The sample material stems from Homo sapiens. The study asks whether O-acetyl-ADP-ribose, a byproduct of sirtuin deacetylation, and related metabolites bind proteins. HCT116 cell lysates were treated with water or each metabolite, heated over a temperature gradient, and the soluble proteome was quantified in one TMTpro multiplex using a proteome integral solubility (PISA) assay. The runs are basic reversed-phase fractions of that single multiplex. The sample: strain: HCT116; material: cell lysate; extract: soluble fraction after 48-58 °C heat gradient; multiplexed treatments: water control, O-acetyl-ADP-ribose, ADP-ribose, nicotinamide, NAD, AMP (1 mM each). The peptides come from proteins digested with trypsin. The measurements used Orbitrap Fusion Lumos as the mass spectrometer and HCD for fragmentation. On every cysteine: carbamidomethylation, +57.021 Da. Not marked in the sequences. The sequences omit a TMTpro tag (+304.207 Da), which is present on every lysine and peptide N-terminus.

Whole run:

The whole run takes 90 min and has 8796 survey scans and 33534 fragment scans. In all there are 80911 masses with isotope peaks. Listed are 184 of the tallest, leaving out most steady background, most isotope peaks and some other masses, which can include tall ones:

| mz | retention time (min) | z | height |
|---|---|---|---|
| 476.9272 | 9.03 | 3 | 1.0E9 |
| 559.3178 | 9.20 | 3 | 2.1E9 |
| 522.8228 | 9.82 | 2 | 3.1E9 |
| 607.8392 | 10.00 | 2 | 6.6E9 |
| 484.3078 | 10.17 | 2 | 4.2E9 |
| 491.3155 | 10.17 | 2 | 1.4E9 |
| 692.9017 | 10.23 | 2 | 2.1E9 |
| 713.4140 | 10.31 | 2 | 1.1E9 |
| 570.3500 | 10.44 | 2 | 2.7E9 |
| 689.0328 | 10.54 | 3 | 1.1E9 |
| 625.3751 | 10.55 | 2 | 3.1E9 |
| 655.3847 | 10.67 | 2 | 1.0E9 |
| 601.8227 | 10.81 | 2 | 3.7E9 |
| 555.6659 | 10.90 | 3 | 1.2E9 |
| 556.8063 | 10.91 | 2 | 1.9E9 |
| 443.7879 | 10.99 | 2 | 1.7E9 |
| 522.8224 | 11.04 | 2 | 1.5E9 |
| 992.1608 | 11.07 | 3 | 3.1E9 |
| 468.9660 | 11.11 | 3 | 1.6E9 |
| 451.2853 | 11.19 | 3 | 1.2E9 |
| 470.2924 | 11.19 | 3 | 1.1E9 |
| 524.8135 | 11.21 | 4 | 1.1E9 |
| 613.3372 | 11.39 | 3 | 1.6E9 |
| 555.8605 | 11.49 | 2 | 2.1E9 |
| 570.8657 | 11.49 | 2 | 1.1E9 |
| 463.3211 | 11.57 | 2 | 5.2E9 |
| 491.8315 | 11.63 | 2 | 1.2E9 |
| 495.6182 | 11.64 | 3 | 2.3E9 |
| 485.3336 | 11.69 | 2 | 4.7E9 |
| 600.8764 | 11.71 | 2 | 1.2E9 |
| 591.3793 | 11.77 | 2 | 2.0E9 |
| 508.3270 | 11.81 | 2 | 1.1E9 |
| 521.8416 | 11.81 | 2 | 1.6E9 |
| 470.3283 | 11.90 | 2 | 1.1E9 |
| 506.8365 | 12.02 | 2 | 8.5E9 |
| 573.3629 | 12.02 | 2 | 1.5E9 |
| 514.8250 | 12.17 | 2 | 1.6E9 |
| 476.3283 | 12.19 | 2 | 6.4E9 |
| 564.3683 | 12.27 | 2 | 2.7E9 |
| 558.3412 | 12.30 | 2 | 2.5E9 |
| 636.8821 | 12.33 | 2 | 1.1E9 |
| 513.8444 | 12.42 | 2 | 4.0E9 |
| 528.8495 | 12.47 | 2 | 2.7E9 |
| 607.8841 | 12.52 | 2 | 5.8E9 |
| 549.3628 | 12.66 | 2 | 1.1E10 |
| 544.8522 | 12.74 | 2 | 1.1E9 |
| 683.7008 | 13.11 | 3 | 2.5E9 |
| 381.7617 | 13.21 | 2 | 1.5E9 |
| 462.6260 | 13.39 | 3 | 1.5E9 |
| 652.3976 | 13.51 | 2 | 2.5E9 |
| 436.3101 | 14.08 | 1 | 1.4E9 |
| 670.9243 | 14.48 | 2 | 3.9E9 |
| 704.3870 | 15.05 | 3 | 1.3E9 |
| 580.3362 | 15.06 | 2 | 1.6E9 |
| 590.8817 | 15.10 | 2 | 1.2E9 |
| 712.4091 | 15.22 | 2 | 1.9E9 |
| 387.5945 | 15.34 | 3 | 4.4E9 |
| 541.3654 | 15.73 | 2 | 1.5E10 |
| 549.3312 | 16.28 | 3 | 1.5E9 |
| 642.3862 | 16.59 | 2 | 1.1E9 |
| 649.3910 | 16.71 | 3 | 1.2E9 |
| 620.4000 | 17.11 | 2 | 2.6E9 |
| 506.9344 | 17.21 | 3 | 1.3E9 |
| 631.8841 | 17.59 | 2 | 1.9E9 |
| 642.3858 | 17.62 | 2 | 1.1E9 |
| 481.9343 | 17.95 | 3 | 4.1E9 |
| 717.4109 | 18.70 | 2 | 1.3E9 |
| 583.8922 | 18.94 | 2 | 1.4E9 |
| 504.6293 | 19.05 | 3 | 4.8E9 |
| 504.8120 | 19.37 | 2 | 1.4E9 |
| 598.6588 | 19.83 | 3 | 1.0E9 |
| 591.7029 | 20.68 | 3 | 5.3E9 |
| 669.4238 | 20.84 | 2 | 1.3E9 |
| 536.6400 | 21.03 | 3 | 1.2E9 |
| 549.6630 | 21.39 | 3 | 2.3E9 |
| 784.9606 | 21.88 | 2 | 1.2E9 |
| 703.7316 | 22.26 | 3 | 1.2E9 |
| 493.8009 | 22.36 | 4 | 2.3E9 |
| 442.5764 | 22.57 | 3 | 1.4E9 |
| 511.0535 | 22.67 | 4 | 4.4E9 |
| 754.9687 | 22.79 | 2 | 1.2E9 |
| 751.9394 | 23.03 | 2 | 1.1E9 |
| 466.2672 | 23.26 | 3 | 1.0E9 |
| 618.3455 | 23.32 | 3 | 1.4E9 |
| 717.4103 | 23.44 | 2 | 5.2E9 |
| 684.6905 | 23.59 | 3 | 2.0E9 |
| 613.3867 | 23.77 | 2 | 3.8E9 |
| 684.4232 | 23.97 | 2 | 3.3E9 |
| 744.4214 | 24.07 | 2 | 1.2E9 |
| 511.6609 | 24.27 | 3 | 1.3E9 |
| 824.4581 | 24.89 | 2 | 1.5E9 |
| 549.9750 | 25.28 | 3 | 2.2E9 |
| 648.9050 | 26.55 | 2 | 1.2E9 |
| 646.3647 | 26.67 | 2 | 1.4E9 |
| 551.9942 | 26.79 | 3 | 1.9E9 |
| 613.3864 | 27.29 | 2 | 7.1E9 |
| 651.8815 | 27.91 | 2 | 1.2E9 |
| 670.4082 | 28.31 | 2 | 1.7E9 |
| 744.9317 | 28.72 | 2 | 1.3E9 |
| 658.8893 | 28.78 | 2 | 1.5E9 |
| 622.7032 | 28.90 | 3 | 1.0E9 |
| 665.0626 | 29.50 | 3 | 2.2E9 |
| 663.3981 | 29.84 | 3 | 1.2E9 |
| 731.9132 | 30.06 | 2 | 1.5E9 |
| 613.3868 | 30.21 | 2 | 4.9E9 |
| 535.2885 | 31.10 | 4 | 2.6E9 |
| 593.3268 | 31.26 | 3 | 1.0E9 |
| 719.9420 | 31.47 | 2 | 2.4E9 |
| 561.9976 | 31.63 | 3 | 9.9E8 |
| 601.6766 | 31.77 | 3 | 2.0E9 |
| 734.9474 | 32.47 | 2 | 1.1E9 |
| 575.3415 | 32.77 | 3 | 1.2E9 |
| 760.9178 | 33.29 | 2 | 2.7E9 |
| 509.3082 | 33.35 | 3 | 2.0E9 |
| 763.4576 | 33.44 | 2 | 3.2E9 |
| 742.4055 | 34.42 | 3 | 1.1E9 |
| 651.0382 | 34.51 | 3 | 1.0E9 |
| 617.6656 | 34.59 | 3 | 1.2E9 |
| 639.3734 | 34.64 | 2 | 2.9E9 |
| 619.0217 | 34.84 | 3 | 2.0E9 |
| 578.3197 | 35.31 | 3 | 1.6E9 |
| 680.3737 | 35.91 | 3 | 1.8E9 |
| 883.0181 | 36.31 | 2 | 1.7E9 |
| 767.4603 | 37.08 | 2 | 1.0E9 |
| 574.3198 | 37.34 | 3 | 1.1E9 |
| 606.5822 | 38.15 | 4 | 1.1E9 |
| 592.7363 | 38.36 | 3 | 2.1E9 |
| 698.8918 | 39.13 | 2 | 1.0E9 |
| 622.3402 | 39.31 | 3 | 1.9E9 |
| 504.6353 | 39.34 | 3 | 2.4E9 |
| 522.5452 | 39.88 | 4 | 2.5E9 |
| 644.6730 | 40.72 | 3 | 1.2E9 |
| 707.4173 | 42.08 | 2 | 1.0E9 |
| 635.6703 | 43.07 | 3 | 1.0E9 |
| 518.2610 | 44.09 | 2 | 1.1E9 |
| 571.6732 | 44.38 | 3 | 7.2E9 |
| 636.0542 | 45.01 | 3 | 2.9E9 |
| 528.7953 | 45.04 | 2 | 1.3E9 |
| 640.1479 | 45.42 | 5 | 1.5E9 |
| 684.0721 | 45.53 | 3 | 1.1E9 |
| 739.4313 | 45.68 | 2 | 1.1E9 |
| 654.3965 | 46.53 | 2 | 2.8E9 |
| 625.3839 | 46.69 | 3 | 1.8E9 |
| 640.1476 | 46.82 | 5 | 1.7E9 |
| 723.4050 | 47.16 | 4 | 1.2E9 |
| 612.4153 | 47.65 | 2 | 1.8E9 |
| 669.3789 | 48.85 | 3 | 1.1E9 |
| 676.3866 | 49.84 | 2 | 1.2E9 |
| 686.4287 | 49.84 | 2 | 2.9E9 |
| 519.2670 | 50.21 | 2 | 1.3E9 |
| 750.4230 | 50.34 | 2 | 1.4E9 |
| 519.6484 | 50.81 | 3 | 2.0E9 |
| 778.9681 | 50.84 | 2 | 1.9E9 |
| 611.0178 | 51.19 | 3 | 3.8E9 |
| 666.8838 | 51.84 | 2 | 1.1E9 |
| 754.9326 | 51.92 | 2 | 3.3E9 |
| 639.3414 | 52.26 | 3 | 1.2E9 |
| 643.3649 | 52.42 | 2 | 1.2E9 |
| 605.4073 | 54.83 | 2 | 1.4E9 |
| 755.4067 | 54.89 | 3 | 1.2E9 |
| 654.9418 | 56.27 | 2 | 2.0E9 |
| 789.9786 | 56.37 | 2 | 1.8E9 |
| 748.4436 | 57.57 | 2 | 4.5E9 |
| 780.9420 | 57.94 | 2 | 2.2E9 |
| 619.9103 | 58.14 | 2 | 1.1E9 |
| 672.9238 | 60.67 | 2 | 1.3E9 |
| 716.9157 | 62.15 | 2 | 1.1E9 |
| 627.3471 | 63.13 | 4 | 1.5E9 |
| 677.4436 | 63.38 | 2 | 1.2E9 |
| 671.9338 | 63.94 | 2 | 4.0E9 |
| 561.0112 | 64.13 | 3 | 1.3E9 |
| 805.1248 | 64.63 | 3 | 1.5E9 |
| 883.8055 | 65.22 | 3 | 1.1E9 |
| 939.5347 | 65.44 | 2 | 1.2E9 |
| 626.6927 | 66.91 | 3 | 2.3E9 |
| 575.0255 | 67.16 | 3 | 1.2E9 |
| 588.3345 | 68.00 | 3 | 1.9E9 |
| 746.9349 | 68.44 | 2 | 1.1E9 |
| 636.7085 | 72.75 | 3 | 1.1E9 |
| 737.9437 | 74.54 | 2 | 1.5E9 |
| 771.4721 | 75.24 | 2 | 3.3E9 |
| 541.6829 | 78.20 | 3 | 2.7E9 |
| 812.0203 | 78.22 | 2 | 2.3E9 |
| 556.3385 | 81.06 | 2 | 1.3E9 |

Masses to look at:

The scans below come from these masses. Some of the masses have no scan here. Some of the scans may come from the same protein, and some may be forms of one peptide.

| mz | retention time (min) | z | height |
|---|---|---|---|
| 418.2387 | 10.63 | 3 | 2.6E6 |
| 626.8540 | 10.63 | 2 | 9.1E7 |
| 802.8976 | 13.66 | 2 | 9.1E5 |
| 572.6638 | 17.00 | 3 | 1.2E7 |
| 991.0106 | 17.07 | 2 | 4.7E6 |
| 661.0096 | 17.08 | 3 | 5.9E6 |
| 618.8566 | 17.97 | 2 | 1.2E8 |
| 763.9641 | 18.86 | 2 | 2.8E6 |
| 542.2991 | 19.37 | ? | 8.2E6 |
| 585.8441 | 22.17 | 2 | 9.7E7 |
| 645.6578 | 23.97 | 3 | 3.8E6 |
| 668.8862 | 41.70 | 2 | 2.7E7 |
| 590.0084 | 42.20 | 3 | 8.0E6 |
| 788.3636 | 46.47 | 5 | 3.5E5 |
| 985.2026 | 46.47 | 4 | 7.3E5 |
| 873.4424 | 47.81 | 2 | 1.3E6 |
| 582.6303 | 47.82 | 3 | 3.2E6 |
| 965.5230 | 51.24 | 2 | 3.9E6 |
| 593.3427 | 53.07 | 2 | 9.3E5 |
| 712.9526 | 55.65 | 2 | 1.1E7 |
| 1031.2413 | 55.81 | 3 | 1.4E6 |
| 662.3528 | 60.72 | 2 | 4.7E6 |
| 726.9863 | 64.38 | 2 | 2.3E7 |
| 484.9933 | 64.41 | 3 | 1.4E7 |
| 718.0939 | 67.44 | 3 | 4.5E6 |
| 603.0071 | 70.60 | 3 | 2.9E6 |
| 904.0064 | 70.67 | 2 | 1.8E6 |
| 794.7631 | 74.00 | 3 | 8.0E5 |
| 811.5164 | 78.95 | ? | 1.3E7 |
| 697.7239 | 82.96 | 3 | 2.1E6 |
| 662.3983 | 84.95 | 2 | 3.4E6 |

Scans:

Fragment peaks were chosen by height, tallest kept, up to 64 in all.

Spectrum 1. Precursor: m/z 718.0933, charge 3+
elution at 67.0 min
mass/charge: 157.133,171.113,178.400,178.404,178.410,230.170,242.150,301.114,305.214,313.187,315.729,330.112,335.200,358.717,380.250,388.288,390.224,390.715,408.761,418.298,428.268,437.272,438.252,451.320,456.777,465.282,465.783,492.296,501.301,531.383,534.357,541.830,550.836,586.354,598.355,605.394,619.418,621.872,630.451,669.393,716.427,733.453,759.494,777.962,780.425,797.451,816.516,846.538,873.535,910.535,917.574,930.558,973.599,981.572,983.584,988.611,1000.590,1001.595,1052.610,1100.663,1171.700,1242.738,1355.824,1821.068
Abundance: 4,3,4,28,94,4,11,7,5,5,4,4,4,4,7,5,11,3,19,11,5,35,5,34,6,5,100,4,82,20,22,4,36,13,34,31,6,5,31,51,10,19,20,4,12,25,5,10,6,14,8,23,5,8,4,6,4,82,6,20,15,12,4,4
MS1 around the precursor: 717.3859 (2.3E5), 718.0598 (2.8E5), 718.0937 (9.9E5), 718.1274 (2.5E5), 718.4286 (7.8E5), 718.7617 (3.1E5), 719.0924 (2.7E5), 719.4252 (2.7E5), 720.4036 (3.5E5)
Best candidate: IIVEGGGAVAALQAM[Oxidation]K
Probability correct: 0.99
Close rivals: none found
Matched peaks: 171.113 = AV internal; 242.150 = LQ internal; 301.114 = EGGG internal; 305.214 = tag ion; 313.187 = ALQ internal; 335.200 = y3^2+; 390.715 = y4-NH3^2+; 418.298 = b1; 451.320 = y1; 531.383 = b2; 534.357 = y2-CH4SO; 598.355 = y2; 605.394 = y3-CH4SO; 630.451 = b3; 669.393 = y3; 733.453 = y4-CH4SO; 759.494 = b4; 780.425 = y4-NH3; 797.451 = y4; 816.516 = b5; 846.538 = y5-CH4SO; 873.535 = b6; 910.535 = y5; 917.574 = y6-CH4SO; 930.558 = b7; 973.599 = a8; 981.572 = y6; 983.584 = b8-H2O; 988.611 = y7-CH4SO; 1001.595 = b8; 1052.610 = y7; 1100.663 = b9; 1171.700 = b10; 1242.738 = b11; 1355.824 = b12

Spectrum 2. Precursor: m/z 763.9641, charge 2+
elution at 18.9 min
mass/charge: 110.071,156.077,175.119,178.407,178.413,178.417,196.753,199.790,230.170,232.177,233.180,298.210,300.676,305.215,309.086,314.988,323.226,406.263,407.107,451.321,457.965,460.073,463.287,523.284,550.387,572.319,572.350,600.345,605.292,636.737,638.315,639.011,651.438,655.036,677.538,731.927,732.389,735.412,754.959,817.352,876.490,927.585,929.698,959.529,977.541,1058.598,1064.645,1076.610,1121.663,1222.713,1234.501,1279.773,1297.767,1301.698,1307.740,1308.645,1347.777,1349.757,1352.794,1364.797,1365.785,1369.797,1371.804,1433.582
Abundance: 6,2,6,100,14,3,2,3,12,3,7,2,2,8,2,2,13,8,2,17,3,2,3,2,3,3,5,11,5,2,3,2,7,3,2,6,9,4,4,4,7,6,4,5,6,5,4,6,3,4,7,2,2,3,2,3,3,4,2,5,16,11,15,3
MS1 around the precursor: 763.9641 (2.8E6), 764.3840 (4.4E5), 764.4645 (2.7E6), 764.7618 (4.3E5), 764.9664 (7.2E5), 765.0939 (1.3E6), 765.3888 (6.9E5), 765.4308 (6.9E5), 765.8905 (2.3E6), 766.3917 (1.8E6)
Best candidate: TGHYLTVK
Probability correct: 0.99
Close rivals: none found
Matched peaks: 110.071 = imm. H; 305.215 = tag ion; 406.263 = b1; 451.321 = y1; 463.287 = b2; 550.387 = y2; 572.350 = a3; 600.345 = b3; 651.438 = y3; 754.959 = precursor-H2O^2+; 876.490 = b5; 927.585 = y5; 959.529 = b6-H2O; 977.541 = b6; 1058.598 = b7-H2O; 1064.645 = y6; 1076.610 = b7; 1121.663 = y7

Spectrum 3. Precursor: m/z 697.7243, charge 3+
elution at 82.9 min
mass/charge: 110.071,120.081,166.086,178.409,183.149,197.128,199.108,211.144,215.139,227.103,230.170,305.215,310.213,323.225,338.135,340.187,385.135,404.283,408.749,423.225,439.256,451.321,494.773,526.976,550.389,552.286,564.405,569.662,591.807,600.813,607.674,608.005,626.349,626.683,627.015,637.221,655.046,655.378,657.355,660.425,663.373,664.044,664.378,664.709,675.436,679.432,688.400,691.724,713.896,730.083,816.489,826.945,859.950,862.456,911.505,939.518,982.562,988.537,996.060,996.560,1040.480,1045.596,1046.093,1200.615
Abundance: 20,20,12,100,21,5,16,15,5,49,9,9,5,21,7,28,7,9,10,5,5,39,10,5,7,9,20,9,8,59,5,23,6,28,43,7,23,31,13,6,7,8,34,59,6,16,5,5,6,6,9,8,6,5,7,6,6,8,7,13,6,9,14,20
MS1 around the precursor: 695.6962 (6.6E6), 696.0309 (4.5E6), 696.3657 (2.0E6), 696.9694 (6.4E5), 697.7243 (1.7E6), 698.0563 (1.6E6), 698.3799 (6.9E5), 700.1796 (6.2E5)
Best candidate: not identified

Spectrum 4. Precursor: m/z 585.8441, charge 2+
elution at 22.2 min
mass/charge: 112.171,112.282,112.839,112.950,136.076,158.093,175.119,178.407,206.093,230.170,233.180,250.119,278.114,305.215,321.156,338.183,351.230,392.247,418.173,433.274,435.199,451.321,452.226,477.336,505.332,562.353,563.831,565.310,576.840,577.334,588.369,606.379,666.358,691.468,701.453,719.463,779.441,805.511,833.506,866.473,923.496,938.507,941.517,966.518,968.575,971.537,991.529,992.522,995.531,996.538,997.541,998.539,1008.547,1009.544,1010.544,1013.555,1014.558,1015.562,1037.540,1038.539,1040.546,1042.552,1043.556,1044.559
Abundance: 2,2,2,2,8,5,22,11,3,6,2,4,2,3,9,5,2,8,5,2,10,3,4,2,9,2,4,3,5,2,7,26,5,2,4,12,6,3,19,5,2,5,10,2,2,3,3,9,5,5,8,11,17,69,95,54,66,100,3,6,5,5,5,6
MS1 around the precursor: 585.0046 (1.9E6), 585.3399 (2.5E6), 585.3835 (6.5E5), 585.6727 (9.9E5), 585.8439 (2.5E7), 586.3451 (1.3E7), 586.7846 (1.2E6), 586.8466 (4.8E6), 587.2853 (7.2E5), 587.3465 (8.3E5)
Best candidate: SITINYR
Probability correct: 0.99
Close rivals: none found
Matched peaks: 136.076 = imm. Y; 158.093 = y1-NH3; 175.119 = y1; 305.215 = tag ion; 321.156 = y2-NH3; 338.183 = y2; 392.247 = b1; 435.199 = y3-NH3; 452.226 = y3; 477.336 = a2; 505.332 = b2; 565.310 = y4; 576.840 = precursor-H2O^2+; 577.334 = precursor-NH3^2+; 588.369 = b3-H2O; 606.379 = b3; 666.358 = y5; 691.468 = a4; 701.453 = b4-H2O; 719.463 = b4; 779.441 = y6; 805.511 = a5; 833.506 = b5

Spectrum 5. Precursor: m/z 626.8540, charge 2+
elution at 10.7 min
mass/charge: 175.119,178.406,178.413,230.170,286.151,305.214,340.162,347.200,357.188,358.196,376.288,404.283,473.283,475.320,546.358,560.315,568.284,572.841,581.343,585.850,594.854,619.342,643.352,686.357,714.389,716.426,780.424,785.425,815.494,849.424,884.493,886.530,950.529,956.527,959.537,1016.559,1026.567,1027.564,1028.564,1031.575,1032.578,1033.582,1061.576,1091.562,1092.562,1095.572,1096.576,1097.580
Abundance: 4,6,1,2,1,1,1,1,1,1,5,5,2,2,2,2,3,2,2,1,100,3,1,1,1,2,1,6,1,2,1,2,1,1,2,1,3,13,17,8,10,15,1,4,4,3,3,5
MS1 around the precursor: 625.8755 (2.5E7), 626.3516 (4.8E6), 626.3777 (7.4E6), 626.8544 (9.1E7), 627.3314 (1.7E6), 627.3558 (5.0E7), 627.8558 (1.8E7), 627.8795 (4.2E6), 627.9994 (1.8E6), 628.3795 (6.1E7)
Best candidate: VAAM[Oxidation]SVAQR
Probability correct: 0.90
Close rivals: none found
Matched peaks: 175.119 = y1; 286.151 = y2-NH3; 305.214 = tag ion; 357.188 = y3-NH3; 376.288 = a1; 404.283 = b1; 473.283 = y4; 475.320 = b2; 546.358 = b3; 560.315 = y5; 594.854 = precursor-CH4SO^2+; 643.352 = y6-CH4SO; 714.389 = y7-CH4SO; 716.426 = b5-CH4SO; 780.424 = b5; 785.425 = y8-CH4SO; 815.494 = b6-CH4SO; 849.424 = y8; 886.530 = b7-CH4SO; 950.529 = b7

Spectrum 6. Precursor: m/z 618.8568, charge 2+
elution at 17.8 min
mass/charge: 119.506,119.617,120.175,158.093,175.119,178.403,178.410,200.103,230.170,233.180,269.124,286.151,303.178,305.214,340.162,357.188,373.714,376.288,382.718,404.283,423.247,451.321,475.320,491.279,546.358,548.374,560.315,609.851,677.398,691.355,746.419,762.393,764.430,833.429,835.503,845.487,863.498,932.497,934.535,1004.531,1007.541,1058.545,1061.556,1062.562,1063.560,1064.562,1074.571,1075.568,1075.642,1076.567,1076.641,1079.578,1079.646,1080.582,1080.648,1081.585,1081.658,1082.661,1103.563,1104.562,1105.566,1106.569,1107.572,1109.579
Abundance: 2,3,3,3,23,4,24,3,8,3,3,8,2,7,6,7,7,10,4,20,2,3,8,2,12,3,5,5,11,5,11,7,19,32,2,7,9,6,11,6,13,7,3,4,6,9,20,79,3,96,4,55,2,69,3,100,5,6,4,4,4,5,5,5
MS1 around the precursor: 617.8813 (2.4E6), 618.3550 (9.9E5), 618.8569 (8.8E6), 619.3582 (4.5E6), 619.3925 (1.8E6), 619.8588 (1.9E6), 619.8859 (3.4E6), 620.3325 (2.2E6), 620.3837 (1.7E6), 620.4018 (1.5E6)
Compared with scan 5, the neutral mass is about 15.99 Da lighter. Shared peaks include that scan's b1, b2, b3, y1 and y5. Moved by the same mass: that scan's b5 to 764.430, b7 to 934.535, y8 to 833.429.
Best candidate: VAAMSVAQR
Probability correct: 0.99
Close rivals: none found
Matched peaks: 158.093 = y1-NH3; 175.119 = y1; 286.151 = y2-NH3; 303.178 = y2; 305.214 = tag ion; 357.188 = y3-NH3; 376.288 = a1; 404.283 = b1; 475.320 = b2; 546.358 = b3; 560.315 = y5; 609.851 = precursor-H2O^2+; 677.398 = b4; 691.355 = y6; 746.419 = b5-H2O; 762.393 = y7; 764.430 = b5; 833.429 = y8; 835.503 = a6; 845.487 = b6-H2O; 863.498 = b6; 934.535 = b7

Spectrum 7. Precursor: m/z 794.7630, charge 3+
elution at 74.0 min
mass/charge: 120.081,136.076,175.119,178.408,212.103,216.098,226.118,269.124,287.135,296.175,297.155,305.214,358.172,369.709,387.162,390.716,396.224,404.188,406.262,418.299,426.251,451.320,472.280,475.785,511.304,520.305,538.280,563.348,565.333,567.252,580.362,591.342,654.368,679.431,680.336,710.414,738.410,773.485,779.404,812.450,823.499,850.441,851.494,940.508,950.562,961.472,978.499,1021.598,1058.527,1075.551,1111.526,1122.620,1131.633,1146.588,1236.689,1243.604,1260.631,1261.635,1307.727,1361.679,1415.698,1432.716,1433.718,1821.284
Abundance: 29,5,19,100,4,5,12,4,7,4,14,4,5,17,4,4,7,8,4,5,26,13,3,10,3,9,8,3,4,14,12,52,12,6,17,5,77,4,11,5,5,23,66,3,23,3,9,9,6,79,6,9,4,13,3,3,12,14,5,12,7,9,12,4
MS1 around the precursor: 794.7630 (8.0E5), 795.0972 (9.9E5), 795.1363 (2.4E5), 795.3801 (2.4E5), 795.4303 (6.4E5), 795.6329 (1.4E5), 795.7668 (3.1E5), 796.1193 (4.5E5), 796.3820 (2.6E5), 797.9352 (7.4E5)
Best candidate: TNAFLVATNAPQAVLYNDR
Probability correct: 0.99
Close rivals: none found
Matched peaks: 120.081 = imm. F; 136.076 = imm. Y; 175.119 = y1; 216.098 = TN internal; 226.118 = PQ internal; 269.124 = ATN-H2O internal; 287.135 = ATN internal; 297.155 = APQ internal; 305.214 = tag ion; 358.172 = ATNA internal; 387.162 = y3-NH3; 396.224 = PQAV internal; 404.188 = y3; 406.262 = b1; 520.305 = b2; 538.280 = y9^2+; 563.348 = a3; 567.252 = y4; 591.342 = b3; 680.336 = y5; 710.414 = a4; 738.410 = b4; 779.404 = y6; 823.499 = a5; 850.441 = y7; 851.494 = b5; 950.562 = b6; 961.472 = y8-NH3; 978.499 = y8; 1021.598 = b7; 1058.527 = y9-NH3; 1075.551 = y9; 1146.588 = y10; 1236.689 = b9; 1243.604 = y11-NH3; 1260.631 = y11; 1261.635 = y11 isotope; 1307.727 = b10; 1361.679 = y12; 1415.698 = y13-NH3; 1432.716 = y13; 1433.718 = y13 isotope

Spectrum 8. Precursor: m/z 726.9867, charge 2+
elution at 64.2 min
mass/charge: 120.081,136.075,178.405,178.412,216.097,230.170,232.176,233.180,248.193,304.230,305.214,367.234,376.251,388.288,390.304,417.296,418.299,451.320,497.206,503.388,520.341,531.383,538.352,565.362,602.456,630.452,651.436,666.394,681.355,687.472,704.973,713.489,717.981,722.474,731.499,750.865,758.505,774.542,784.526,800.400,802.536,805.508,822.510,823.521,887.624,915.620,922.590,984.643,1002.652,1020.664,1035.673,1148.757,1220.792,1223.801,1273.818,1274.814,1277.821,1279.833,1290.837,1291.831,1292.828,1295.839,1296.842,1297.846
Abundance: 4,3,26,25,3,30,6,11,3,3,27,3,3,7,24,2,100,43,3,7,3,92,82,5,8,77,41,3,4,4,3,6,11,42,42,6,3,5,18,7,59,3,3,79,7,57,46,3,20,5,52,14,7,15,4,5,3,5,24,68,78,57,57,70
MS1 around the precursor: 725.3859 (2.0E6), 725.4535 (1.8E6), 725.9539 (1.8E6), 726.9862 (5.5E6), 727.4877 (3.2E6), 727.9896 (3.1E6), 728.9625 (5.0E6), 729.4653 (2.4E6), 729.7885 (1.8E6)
Best candidate: LLVTAISK
Probability correct: 0.99
Close rivals: none found
Matched peaks: 305.214 = tag ion; 390.304 = a1; 418.299 = b1; 451.320 = y1; 503.388 = a2; 520.341 = y2-H2O; 531.383 = b2; 538.352 = y2; 602.456 = a3; 630.452 = b3; 651.436 = y3; 713.489 = b4-H2O; 717.981 = precursor-H2O^2+; 722.474 = y4; 731.499 = b4; 774.542 = a5; 784.526 = b5-H2O; 802.536 = b5; 805.508 = y5-H2O; 823.521 = y5; 887.624 = a6; 915.620 = b6; 922.590 = y6; 984.643 = b7-H2O; 1002.652 = b7; 1035.673 = y7

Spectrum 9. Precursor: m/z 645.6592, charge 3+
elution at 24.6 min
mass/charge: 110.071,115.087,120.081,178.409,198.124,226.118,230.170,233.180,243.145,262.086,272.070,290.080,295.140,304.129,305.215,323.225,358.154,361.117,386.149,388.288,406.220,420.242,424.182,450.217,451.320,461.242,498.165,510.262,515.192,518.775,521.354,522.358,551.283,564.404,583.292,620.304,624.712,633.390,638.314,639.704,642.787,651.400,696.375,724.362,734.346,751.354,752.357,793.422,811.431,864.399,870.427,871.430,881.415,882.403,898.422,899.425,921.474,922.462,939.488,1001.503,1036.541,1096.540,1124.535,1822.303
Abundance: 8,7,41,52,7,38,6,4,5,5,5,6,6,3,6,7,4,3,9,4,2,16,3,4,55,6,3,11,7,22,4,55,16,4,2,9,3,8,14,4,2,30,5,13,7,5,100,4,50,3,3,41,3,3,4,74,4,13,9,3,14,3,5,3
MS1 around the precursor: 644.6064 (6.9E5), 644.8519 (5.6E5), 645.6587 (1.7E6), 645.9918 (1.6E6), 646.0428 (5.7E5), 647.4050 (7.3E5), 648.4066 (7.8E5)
Best candidate: DMSNFPQCEAK
Probability correct: 0.99
Close rivals: none found
Matched peaks: 120.081 = imm. F; 198.124 = PQ-CO internal; 226.118 = PQ internal; 262.086 = CE-CO internal; 272.070 = CE-H2O internal; 290.080 = CE internal; 305.215 = tag ion; 361.117 = CEA internal; 386.149 = PQC internal; 406.220 = y4^2+; 420.242 = b1; 451.320 = y1; 461.242 = y5-H2O^2+; 510.262 = y6-NH3^2+; 515.192 = PQCE internal; 518.775 = y6^2+; 522.358 = y2; 551.283 = b2; 620.304 = b3-H2O; 633.390 = y3-H2O; 638.314 = b3; 651.400 = y3; 724.362 = a4; 734.346 = b4-H2O; 752.357 = b4; 793.422 = y4-H2O; 811.431 = y4; 871.430 = a5; 881.415 = b5-H2O; 882.403 = b5-NH3; 899.425 = b5; 921.474 = y5-H2O; 922.462 = y5-NH3; 939.488 = y5; 1036.541 = y6; 1096.540 = a7; 1124.535 = b7

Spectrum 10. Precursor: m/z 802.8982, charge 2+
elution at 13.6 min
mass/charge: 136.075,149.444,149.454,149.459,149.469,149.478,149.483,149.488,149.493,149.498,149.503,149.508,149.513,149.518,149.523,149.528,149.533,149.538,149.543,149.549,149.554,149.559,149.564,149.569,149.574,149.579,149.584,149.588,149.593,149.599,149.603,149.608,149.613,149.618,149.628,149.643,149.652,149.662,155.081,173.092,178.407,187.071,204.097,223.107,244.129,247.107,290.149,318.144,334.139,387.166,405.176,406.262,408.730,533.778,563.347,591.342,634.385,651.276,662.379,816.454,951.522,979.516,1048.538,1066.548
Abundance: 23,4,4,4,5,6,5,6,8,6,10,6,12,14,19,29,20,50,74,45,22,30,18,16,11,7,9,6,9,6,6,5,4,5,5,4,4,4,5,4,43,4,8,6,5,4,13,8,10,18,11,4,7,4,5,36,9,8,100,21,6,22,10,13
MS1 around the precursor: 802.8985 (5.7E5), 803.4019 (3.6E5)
Best candidate: TGQAPGYSYTAAN
Probability correct: 0.99
Close rivals: none found
Matched peaks: 136.075 = imm. Y; 187.071 = y2-NH3; 204.097 = y2; 244.129 = TAA internal; 318.144 = PGY internal; 405.176 = PGYS internal; 406.262 = b1; 563.347 = a3; 591.342 = b3; 634.385 = a4; 662.379 = b4; 816.454 = b6; 951.522 = a7; 979.516 = b7; 1048.538 = b8-H2O; 1066.548 = b8

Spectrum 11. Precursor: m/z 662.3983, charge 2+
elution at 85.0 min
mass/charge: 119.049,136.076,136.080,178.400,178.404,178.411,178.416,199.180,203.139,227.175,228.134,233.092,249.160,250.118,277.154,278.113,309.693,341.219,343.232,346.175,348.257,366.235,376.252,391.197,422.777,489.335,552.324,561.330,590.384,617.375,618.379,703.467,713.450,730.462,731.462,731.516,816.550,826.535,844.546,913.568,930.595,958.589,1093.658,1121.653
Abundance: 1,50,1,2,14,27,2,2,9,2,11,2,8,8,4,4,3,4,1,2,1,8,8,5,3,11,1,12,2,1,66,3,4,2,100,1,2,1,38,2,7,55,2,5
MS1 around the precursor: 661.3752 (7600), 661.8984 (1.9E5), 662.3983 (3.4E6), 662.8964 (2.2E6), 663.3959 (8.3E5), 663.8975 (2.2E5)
Best candidate: ALELLNYLA
Probability correct: 0.99
Close rivals: none found
Matched peaks: 136.076 = imm. Y; 199.180 = LL-CO internal; 203.139 = y2; 227.175 = LL internal; 228.134 = LN internal; 249.160 = YL-CO internal; 250.118 = NY-CO internal; 277.154 = YL internal; 278.113 = NY internal; 341.219 = LLN internal; 348.257 = a1; 376.252 = b1; 391.197 = LNY internal; 489.335 = b2; 590.384 = a3; 618.379 = b3; 703.467 = a4; 713.450 = b4-H2O; 731.462 = b4; 816.550 = a5; 826.535 = b5-H2O; 844.546 = b5; 930.595 = a6; 958.589 = b6; 1093.658 = a7; 1121.653 = b7

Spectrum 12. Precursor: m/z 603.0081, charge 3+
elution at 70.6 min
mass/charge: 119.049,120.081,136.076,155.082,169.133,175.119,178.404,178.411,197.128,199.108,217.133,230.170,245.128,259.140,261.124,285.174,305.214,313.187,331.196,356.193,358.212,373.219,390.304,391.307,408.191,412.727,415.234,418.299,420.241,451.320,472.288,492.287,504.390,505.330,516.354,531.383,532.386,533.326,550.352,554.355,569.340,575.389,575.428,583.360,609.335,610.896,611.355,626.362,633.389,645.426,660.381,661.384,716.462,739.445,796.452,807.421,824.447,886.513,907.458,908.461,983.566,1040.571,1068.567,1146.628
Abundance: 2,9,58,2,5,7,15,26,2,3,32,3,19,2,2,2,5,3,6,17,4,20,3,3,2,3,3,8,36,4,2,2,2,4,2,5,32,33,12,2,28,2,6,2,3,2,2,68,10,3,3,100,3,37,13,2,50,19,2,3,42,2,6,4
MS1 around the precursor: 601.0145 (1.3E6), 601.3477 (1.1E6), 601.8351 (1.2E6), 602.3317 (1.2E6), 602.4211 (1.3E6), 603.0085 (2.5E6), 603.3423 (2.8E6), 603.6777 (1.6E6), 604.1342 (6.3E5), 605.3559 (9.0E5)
Best candidate: DIQYPFLGPVPTR
Probability correct: 0.99
Close rivals: none found
Matched peaks: 120.081 = imm. F; 136.076 = imm. Y; 155.082 = GP internal; 169.133 = PV-CO internal; 175.119 = y1; 197.128 = PV internal; 199.108 = PT internal; 217.133 = PF-CO internal; 245.128 = PF internal; 259.140 = y2-NH3; 261.124 = YP internal; 285.174 = y5^2+; 305.214 = tag ion; 356.193 = y3-NH3; 358.212 = PFL internal; 373.219 = y3; 408.191 = YPF internal; 415.234 = PFLG internal; 420.241 = b1; 472.288 = y4; 492.287 = y9^2+; 505.330 = a2; 533.326 = b2; 569.340 = y5; 609.335 = y6-NH3; 611.355 = PFLGPV internal; 626.362 = y6; 633.389 = a3; 661.384 = b3; 739.445 = y7; 796.452 = a4; 807.421 = b4-NH3; 824.447 = b4; 886.513 = y8; 983.566 = y9; 1040.571 = a6; 1068.567 = b6; 1146.628 = y10

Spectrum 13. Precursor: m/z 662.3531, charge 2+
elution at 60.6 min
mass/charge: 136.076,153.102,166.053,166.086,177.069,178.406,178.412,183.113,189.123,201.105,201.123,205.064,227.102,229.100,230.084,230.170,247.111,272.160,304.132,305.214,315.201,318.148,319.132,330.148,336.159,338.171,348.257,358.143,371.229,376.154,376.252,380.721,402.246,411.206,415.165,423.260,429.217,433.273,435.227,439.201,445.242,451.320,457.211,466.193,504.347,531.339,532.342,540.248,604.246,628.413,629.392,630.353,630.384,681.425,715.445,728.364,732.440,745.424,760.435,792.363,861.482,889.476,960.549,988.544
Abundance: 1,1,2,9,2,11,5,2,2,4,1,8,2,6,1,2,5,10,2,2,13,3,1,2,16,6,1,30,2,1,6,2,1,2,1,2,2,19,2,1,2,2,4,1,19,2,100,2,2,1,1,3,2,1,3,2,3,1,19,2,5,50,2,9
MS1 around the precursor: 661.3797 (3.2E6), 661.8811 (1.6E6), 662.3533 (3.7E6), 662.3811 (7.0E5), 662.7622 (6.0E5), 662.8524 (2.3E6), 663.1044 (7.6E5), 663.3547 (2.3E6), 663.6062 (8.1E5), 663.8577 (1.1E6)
Best candidate: AGVPMEVM[Oxidation]GL
Probability correct: 0.99
Close rivals: none found
Matched peaks: 177.069 = M[Oxidation]G-CO internal; 189.123 = y2; 201.105 = PM-CO internal; 205.064 = M[Oxidation]G internal; 229.100 = PM internal; 247.111 = VM[Oxidation] internal; 272.160 = y3-CH4SO; 304.132 = VM[Oxidation]G internal; 305.214 = tag ion; 318.148 = y3-H2O; 336.159 = y3; 348.257 = a1; 358.143 = PME internal; 371.229 = y4-CH4SO; 376.154 = EVM[Oxidation] internal; 376.252 = b1; 433.273 = b2; 435.227 = y4; 457.211 = VPME internal; 504.347 = a3; 532.342 = b3; 604.246 = PMEVM[Oxidation] internal; 629.392 = b4; 630.353 = precursor-CH4SO^2+; 728.364 = y7-CH4SO; 732.440 = a5; 760.435 = b5; 792.363 = y7; 861.482 = a6; 889.476 = b6; 960.549 = a7; 988.544 = b7

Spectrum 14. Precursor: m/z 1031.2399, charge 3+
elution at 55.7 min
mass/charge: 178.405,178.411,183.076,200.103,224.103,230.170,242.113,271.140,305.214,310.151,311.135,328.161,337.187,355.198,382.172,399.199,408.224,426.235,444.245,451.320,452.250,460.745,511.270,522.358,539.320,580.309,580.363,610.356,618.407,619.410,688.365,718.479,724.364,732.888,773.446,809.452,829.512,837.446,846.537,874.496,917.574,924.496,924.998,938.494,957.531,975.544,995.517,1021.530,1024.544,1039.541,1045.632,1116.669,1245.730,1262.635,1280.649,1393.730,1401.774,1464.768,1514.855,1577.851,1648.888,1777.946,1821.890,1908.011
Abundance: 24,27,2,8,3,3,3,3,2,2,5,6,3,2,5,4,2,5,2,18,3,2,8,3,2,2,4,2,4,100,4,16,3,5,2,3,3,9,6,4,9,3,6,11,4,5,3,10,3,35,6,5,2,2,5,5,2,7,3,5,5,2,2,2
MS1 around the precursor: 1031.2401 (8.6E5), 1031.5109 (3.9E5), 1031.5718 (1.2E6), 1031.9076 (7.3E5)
Best candidate: M[Oxidation]QGSITTPGSIALAQAQAQAQVPAK
Probability correct: 0.99
Close rivals: none found
Matched peaks: 200.103 = AQ internal; 224.103 = PGS-H2O internal; 242.113 = PGS internal; 271.140 = AQA internal; 305.214 = tag ion; 328.161 = QAQ internal; 355.198 = PGSI internal; 399.199 = AQAQ internal; 426.235 = PGSIA internal; 451.320 = y1; 452.250 = b1; 522.358 = y2; 539.320 = PGSIAL internal; 580.309 = b2; 619.410 = y3; 718.479 = y4; 724.364 = b4; 773.446 = b5-CH4SO; 809.452 = a5; 829.512 = y5-NH3; 837.446 = b5; 846.537 = y5; 874.496 = b6-CH4SO; 917.574 = y6; 938.494 = b6; 975.544 = b7-CH4SO; 1021.530 = b7-H2O; 1039.541 = b7; 1045.632 = y7; 1116.669 = y8; 1262.635 = b10-H2O; 1280.649 = b10; 1393.730 = b11; 1464.768 = b12; 1514.855 = y12; 1577.851 = b13; 1648.888 = b14

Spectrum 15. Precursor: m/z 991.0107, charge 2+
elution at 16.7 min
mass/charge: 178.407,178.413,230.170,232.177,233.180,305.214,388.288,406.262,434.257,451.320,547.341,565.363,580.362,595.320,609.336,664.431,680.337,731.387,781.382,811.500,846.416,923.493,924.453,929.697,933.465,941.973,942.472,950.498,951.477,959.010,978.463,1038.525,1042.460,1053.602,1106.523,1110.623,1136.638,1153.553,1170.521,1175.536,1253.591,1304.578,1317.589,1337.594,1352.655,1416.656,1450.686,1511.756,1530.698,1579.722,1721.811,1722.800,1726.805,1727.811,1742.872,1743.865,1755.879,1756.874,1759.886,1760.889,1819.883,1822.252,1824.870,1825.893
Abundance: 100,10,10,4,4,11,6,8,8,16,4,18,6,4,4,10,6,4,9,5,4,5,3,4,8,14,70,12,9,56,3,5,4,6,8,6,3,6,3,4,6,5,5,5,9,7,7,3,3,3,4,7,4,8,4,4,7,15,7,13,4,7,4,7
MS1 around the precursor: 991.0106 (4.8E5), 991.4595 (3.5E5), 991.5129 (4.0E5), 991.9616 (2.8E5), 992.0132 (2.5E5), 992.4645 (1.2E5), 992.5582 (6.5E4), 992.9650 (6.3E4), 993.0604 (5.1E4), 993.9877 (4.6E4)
Best candidate: TCNTM[Oxidation]NQFVNK
Probability correct: 0.99
Close rivals: none found
Matched peaks: 305.214 = tag ion; 406.262 = b1; 451.320 = y1; 565.363 = y2; 664.431 = y3; 680.337 = b3; 781.382 = b4; 811.500 = y4; 959.010 = precursor-CH4SO^2+; 978.463 = b6-CH4SO; 1042.460 = b6; 1053.602 = y6; 1106.523 = b7-CH4SO; 1136.638 = y7-CH4SO; 1170.521 = b7; 1253.591 = b8-CH4SO; 1317.589 = b8; 1352.655 = b9-CH4SO; 1416.656 = b9; 1511.756 = y10-CH4SO; 1530.698 = b10

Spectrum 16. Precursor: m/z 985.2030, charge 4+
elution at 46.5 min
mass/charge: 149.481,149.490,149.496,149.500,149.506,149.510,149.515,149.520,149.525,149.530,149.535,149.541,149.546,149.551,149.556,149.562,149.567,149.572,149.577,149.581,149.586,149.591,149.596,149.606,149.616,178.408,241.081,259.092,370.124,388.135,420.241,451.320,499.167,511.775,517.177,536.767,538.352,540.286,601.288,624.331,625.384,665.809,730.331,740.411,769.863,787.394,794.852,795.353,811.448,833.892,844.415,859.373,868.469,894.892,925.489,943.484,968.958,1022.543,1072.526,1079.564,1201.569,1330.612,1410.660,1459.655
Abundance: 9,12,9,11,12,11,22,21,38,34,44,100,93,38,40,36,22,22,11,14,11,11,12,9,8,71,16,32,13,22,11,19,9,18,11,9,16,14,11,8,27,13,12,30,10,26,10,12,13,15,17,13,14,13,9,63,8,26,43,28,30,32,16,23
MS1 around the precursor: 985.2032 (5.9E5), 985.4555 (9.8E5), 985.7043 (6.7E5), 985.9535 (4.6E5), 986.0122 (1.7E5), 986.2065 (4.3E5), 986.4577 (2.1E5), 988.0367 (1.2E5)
Best candidate: DFGYGVEEEEEEAAAAGGGVGAGAGGGCGPGGADSSK
Probability correct: 0.99
Close rivals: none found
Matched peaks: 370.124 = EEE-H2O internal; 388.135 = EEE internal; 420.241 = b1; 451.320 = y1; 511.775 = y8^2+; 517.177 = EEEE internal; 538.352 = y2; 540.286 = y9^2+; 624.331 = b3; 625.384 = y3; 740.411 = y4; 769.863 = y15^2+; 787.394 = b4; 811.448 = y5; 833.892 = y17^2+; 844.415 = b5; 868.469 = y6; 925.489 = y7; 943.484 = b6; 968.958 = y21^2+; 1022.543 = y8; 1072.526 = b7; 1079.564 = y9; 1201.569 = b8; 1330.612 = b9; 1410.660 = y13; 1459.655 = b10

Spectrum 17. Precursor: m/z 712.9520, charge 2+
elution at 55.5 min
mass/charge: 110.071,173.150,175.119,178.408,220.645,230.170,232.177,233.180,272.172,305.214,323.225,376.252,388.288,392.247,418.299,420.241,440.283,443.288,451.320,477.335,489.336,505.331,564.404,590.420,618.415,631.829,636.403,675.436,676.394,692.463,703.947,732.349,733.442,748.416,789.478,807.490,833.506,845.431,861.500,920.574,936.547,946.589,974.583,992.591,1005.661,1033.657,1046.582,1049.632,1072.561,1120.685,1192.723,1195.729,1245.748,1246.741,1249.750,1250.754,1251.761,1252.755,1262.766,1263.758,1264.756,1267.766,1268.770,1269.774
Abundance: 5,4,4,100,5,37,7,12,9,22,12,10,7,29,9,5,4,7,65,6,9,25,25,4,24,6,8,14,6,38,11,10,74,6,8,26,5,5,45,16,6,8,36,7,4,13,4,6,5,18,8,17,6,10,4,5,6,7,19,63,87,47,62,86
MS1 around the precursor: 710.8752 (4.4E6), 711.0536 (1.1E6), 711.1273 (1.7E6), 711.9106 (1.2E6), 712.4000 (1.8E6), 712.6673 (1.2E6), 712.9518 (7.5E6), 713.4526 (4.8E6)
Best candidate: SLLDQLK
Probability correct: 0.99
Close rivals: none found
Matched peaks: 305.214 = tag ion; 392.247 = b1; 451.320 = y1; 477.335 = a2; 505.331 = b2; 564.404 = y2; 590.420 = a3; 618.415 = b3; 675.436 = y3-NH3; 692.463 = y3; 703.947 = precursor-H2O^2+; 733.442 = b4; 789.478 = y4-H2O; 807.490 = y4; 833.506 = a5; 861.500 = b5; 920.574 = y5; 946.589 = a6; 974.583 = b6; 1033.657 = y6

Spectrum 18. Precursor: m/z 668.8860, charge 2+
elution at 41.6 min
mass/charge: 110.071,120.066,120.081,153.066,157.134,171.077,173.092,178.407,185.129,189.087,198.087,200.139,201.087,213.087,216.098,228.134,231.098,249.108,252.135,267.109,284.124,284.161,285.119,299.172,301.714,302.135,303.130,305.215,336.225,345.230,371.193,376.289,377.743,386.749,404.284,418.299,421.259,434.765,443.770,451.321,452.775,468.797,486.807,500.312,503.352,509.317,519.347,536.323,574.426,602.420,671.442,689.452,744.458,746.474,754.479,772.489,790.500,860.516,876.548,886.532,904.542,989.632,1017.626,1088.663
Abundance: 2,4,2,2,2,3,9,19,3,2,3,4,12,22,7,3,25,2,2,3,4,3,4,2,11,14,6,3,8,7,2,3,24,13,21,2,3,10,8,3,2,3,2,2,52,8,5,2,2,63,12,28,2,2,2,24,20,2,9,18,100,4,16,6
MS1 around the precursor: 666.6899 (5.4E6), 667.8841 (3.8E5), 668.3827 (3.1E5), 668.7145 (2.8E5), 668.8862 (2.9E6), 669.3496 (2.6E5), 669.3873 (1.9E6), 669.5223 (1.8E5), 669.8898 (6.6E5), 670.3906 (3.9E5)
Best candidate: VVVSTNIAET
Probability correct: 0.99
Close rivals: none found
Matched peaks: 120.066 = y1; 157.134 = IA-CO internal; 171.077 = ST-H2O internal; 173.092 = AE-CO internal; 185.129 = IA internal; 189.087 = ST internal; 198.087 = TN-H2O internal; 200.139 = NI-CO internal; 201.087 = AE internal; 216.098 = TN internal; 228.134 = NI internal; 231.098 = y2-H2O; 249.108 = y2; 285.119 = STN-H2O internal; 299.172 = NIA internal; 302.135 = y3-H2O; 303.130 = STN internal; 305.215 = tag ion; 376.289 = a1; 404.284 = b1; 503.352 = b2; 574.426 = a3; 602.420 = b3; 671.442 = b4-H2O; 689.452 = b4; 772.489 = b5-H2O; 790.500 = b5; 876.548 = a6; 886.532 = b6-H2O; 904.542 = b6; 989.632 = a7; 1017.626 = b7; 1088.663 = b8

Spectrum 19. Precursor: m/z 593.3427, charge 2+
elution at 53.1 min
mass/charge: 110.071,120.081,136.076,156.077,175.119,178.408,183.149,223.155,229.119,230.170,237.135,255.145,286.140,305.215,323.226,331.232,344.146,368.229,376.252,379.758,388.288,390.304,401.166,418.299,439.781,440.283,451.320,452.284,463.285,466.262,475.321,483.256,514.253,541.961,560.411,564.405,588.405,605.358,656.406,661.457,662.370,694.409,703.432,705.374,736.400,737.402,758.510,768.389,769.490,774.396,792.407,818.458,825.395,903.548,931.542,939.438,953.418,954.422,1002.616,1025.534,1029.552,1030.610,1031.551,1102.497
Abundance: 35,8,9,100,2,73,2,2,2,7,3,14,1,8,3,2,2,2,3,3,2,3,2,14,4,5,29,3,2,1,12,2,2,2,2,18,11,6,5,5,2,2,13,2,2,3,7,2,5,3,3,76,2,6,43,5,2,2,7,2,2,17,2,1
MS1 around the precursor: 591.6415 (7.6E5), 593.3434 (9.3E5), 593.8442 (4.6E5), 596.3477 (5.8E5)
Best candidate: LGIDDLVH
Probability correct: 0.99
Close rivals: none found
Matched peaks: 110.071 = imm. H; 156.077 = y1; 229.119 = ID internal; 237.135 = y2-H2O; 255.145 = y2; 286.140 = GID internal; 305.215 = tag ion; 344.146 = IDD internal; 368.229 = y3; 390.304 = a1; 401.166 = GIDD internal; 418.299 = b1; 475.321 = b2; 483.256 = y4; 560.411 = a3; 588.405 = b3; 703.432 = b4; 768.389 = y7; 818.458 = b5; 903.548 = a6; 931.542 = b6; 1002.616 = a7; 1030.610 = b7

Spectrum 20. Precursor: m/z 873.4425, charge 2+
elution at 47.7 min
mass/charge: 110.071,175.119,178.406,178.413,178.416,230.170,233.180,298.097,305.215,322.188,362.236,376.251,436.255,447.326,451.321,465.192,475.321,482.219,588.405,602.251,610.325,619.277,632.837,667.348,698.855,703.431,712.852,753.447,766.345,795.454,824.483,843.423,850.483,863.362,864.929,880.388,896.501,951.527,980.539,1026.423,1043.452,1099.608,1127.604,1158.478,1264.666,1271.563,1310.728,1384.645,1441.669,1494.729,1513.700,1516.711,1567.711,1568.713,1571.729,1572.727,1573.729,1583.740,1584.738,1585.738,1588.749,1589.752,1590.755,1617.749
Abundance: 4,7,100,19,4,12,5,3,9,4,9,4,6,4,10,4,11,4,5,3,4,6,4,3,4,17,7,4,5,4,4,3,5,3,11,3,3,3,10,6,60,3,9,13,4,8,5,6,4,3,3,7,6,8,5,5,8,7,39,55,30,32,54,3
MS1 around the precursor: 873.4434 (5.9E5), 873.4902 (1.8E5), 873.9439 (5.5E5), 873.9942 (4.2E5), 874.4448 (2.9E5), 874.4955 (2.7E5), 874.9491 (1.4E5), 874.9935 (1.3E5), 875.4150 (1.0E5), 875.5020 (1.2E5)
Best candidate: GLIDYNFHCFR
Probability correct: 0.99
Close rivals: none found
Matched peaks: 110.071 = imm. H; 175.119 = y1; 305.215 = tag ion; 322.188 = y2; 362.236 = b1; 447.326 = a2; 465.192 = y3-NH3; 475.321 = b2; 482.219 = y3; 588.405 = b3; 602.251 = y4-NH3; 619.277 = y4; 632.837 = b8^2+; 703.431 = b4; 712.852 = b9^2+; 766.345 = y5; 863.362 = y6-NH3; 864.929 = precursor-NH3^2+; 880.388 = y6; 980.539 = b6; 1026.423 = y7-NH3; 1043.452 = y7; 1099.608 = a7; 1127.604 = b7; 1158.478 = y8; 1264.666 = b8; 1271.563 = y9; 1384.645 = y10

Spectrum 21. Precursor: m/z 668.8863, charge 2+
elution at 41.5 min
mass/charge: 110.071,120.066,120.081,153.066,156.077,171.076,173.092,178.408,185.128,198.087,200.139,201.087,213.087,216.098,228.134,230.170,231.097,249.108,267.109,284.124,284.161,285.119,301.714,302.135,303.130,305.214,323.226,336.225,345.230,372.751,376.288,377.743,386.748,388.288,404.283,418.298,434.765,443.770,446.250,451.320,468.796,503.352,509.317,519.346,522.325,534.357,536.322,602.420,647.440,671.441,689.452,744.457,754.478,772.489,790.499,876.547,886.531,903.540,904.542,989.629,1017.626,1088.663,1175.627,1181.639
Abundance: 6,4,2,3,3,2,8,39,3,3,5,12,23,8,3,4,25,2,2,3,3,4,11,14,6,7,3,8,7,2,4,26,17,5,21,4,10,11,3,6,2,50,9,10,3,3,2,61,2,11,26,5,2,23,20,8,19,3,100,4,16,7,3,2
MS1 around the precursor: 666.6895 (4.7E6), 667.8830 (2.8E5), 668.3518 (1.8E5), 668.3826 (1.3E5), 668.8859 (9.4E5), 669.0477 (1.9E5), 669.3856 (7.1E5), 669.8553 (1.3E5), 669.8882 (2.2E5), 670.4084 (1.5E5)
The same precursor as scan 18 and at about the same time. Recurring here: scan 18's b3, b4, b5, b6, b7, b8, y1 and y2.
Best candidate: VVVSTNIAET
Probability correct: 0.99
Close rivals: none found
Matched peaks: 120.066 = y1; 173.092 = AE-CO internal; 185.128 = IA internal; 198.087 = TN-H2O internal; 200.139 = NI-CO internal; 201.087 = AE internal; 216.098 = TN internal; 228.134 = NI internal; 231.097 = y2-H2O; 249.108 = y2; 285.119 = STN-H2O internal; 302.135 = y3-H2O; 303.130 = STN internal; 305.214 = tag ion; 376.288 = a1; 404.283 = b1; 503.352 = b2; 602.420 = b3; 671.441 = b4-H2O; 689.452 = b4; 772.489 = b5-H2O; 790.499 = b5; 876.547 = a6; 886.531 = b6-H2O; 904.542 = b6; 989.629 = a7; 1017.626 = b7; 1088.663 = b8

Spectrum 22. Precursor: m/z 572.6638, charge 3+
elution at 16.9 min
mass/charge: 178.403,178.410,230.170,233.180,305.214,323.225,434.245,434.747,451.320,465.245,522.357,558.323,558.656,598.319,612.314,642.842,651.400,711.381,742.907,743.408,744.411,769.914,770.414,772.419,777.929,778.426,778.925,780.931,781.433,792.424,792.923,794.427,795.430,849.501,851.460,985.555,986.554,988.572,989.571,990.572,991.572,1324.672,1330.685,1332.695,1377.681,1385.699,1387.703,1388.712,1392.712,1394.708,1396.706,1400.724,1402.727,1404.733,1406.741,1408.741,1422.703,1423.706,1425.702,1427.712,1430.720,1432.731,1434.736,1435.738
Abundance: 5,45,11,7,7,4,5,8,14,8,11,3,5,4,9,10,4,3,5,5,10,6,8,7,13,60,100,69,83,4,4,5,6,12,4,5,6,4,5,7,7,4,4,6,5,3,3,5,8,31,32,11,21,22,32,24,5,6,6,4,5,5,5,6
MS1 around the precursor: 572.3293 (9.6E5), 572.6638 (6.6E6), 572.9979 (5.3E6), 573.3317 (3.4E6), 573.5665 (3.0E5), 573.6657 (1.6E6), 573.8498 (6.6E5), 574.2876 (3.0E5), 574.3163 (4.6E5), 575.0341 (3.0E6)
Best candidate: CFVRPTEAK
Probability correct: 0.90
Close rivals: none found
Matched peaks: 305.214 = tag ion; 434.245 = b4^2+; 451.320 = y1; 465.245 = b1; 522.357 = y2; 612.314 = b2; 651.400 = y3; 711.381 = b3; 849.501 = y5; 988.572 = y6-NH3; 989.571 = y6-NH3 isotope

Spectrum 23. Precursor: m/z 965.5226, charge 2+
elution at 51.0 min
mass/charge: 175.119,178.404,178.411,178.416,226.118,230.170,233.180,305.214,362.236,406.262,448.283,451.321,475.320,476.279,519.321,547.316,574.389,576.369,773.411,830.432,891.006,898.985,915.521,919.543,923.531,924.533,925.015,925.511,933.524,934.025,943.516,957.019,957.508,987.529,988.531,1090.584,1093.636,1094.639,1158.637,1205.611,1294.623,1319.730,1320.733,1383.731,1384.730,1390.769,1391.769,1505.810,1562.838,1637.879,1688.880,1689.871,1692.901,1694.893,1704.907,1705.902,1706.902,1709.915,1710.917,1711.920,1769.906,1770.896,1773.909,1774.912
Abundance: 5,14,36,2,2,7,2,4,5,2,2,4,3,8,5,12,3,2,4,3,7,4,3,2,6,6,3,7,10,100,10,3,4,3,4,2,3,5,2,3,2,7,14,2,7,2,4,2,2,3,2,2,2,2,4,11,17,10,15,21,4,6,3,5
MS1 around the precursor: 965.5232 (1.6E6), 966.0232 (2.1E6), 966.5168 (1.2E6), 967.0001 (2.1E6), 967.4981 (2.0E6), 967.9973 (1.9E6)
Best candidate: GNAPEGLPQLM[Oxidation]EVVR
Probability correct: 0.99
Close rivals: none found
Matched peaks: 175.119 = y1; 305.214 = tag ion; 362.236 = b1; 448.283 = a2; 476.279 = b2; 519.321 = a3; 547.316 = b3; 773.411 = b5; 830.432 = b6; 915.521 = a7; 923.531 = y8-CH4SO; 924.533 = y8-CH4SO isotope; 925.511 = b7-H2O; 933.524 = precursor-CH4SO^2+; 943.516 = b7; 957.019 = precursor-NH3^2+; 987.529 = y8; 988.531 = y8 isotope; 1093.636 = y10-CH4SO; 1319.730 = y12-CH4SO; 1383.731 = y12; 1390.769 = y13-CH4SO

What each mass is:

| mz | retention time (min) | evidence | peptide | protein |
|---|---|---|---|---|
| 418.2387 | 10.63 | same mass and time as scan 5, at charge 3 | VAAM[Oxidation]SVAQR | DHX15 |
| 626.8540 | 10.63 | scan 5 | VAAM[Oxidation]SVAQR | DHX15 |
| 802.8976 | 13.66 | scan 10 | TGQAPGYSYTAAN | CYCS |
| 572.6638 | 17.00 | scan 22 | CFVRPTEAK | DHX15 |
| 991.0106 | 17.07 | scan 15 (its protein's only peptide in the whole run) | TCNTM[Oxidation]NQFVNK | COPS6 (rests on one peptide) |
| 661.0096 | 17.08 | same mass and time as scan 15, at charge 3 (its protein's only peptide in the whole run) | TCNTM[Oxidation]NQFVNK | COPS6 (rests on one peptide) |
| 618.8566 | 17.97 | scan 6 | VAAMSVAQR | DHX15 |
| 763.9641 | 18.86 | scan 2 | TGHYLTVK | DHX15 |
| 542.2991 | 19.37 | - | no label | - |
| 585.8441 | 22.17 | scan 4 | SITINYR | PSMD14 |
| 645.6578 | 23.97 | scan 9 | DMSNFPQCEAK | DHX15 |
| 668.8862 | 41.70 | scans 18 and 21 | VVVSTNIAET | DHX15 |
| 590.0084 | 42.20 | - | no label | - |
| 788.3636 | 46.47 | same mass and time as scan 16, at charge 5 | DFGYGVEEEEEEAAAAGGGVGAGAGGGCGPGGADSSK | RRAGC |
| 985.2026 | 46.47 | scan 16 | DFGYGVEEEEEEAAAAGGGVGAGAGGGCGPGGADSSK | RRAGC |
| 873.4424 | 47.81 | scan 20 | GLIDYNFHCFR | RRAGC (or a close relative) |
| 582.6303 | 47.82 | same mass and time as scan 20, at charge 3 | GLIDYNFHCFR | RRAGC (or a close relative) |
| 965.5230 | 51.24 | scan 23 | GNAPEGLPQLM[Oxidation]EVVR | CNOT1 |
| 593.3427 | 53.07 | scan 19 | LGIDDLVH | DHX15 |
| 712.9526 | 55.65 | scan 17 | SLLDQLK | NAA25 |
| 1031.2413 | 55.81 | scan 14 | M[Oxidation]QGSITTPGSIALAQAQAQAQVPAK | CNOT1 |
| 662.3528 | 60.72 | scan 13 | AGVPMEVM[Oxidation]GL | PSMD14 |
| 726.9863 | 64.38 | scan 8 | LLVTAISK | DHX15 |
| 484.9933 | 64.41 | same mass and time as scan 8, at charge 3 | LLVTAISK | DHX15 |
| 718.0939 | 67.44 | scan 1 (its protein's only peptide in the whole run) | IIVEGGGAVAALQAM[Oxidation]K | ARMC6 (rests on one peptide) |
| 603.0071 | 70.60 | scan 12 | DIQYPFLGPVPTR | NAA25 |
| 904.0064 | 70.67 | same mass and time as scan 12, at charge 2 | DIQYPFLGPVPTR | NAA25 |
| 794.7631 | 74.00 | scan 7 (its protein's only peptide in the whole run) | TNAFLVATNAPQAVLYNDR | PDE3B (rests on one peptide) |
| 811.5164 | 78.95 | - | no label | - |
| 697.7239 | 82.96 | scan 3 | no label | - |
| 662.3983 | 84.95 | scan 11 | ALELLNYLA | DHX15 |

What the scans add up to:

- Scans 2, 5, 6, 8, 9, 11, 18, 19, 21 and 22: 8 peptides of ATP-dependent RNA helicase DHX15 (DHX15, O43143). These scans cover residues 196-204, 417-426, 456-463, 517-524, 539-547, 599-607, 707-714 and 767-777 of its 795 residues.
- Scans 4 and 13: 2 peptides of 26S proteasome non-ATPase regulatory subunit 14 (PSMD14, O00487). These scans cover residues 47-56 and 202-208 of its 310 residues.
- Scans 12 and 17: 2 peptides of N-alpha-acetyltransferase 25, NatB auxiliary subunit (NAA25, Q14CX7). These scans cover residues 748-760 and 807-813 of its 972 residues.
- Scans 14 and 23: 2 peptides of CCR4-NOT transcription complex subunit 1 (CNOT1, A5YKK6). These scans cover residues 1005-1029 and 1800-1814 of its 2376 residues.
- Scans 16 and 20: 2 peptides of Ras-related GTP-binding protein C (RRAGC, Q9HB90). These scans cover residues 25-61 and 350-360 of its 399 residues. 1 of the peptides could also come from a close relative.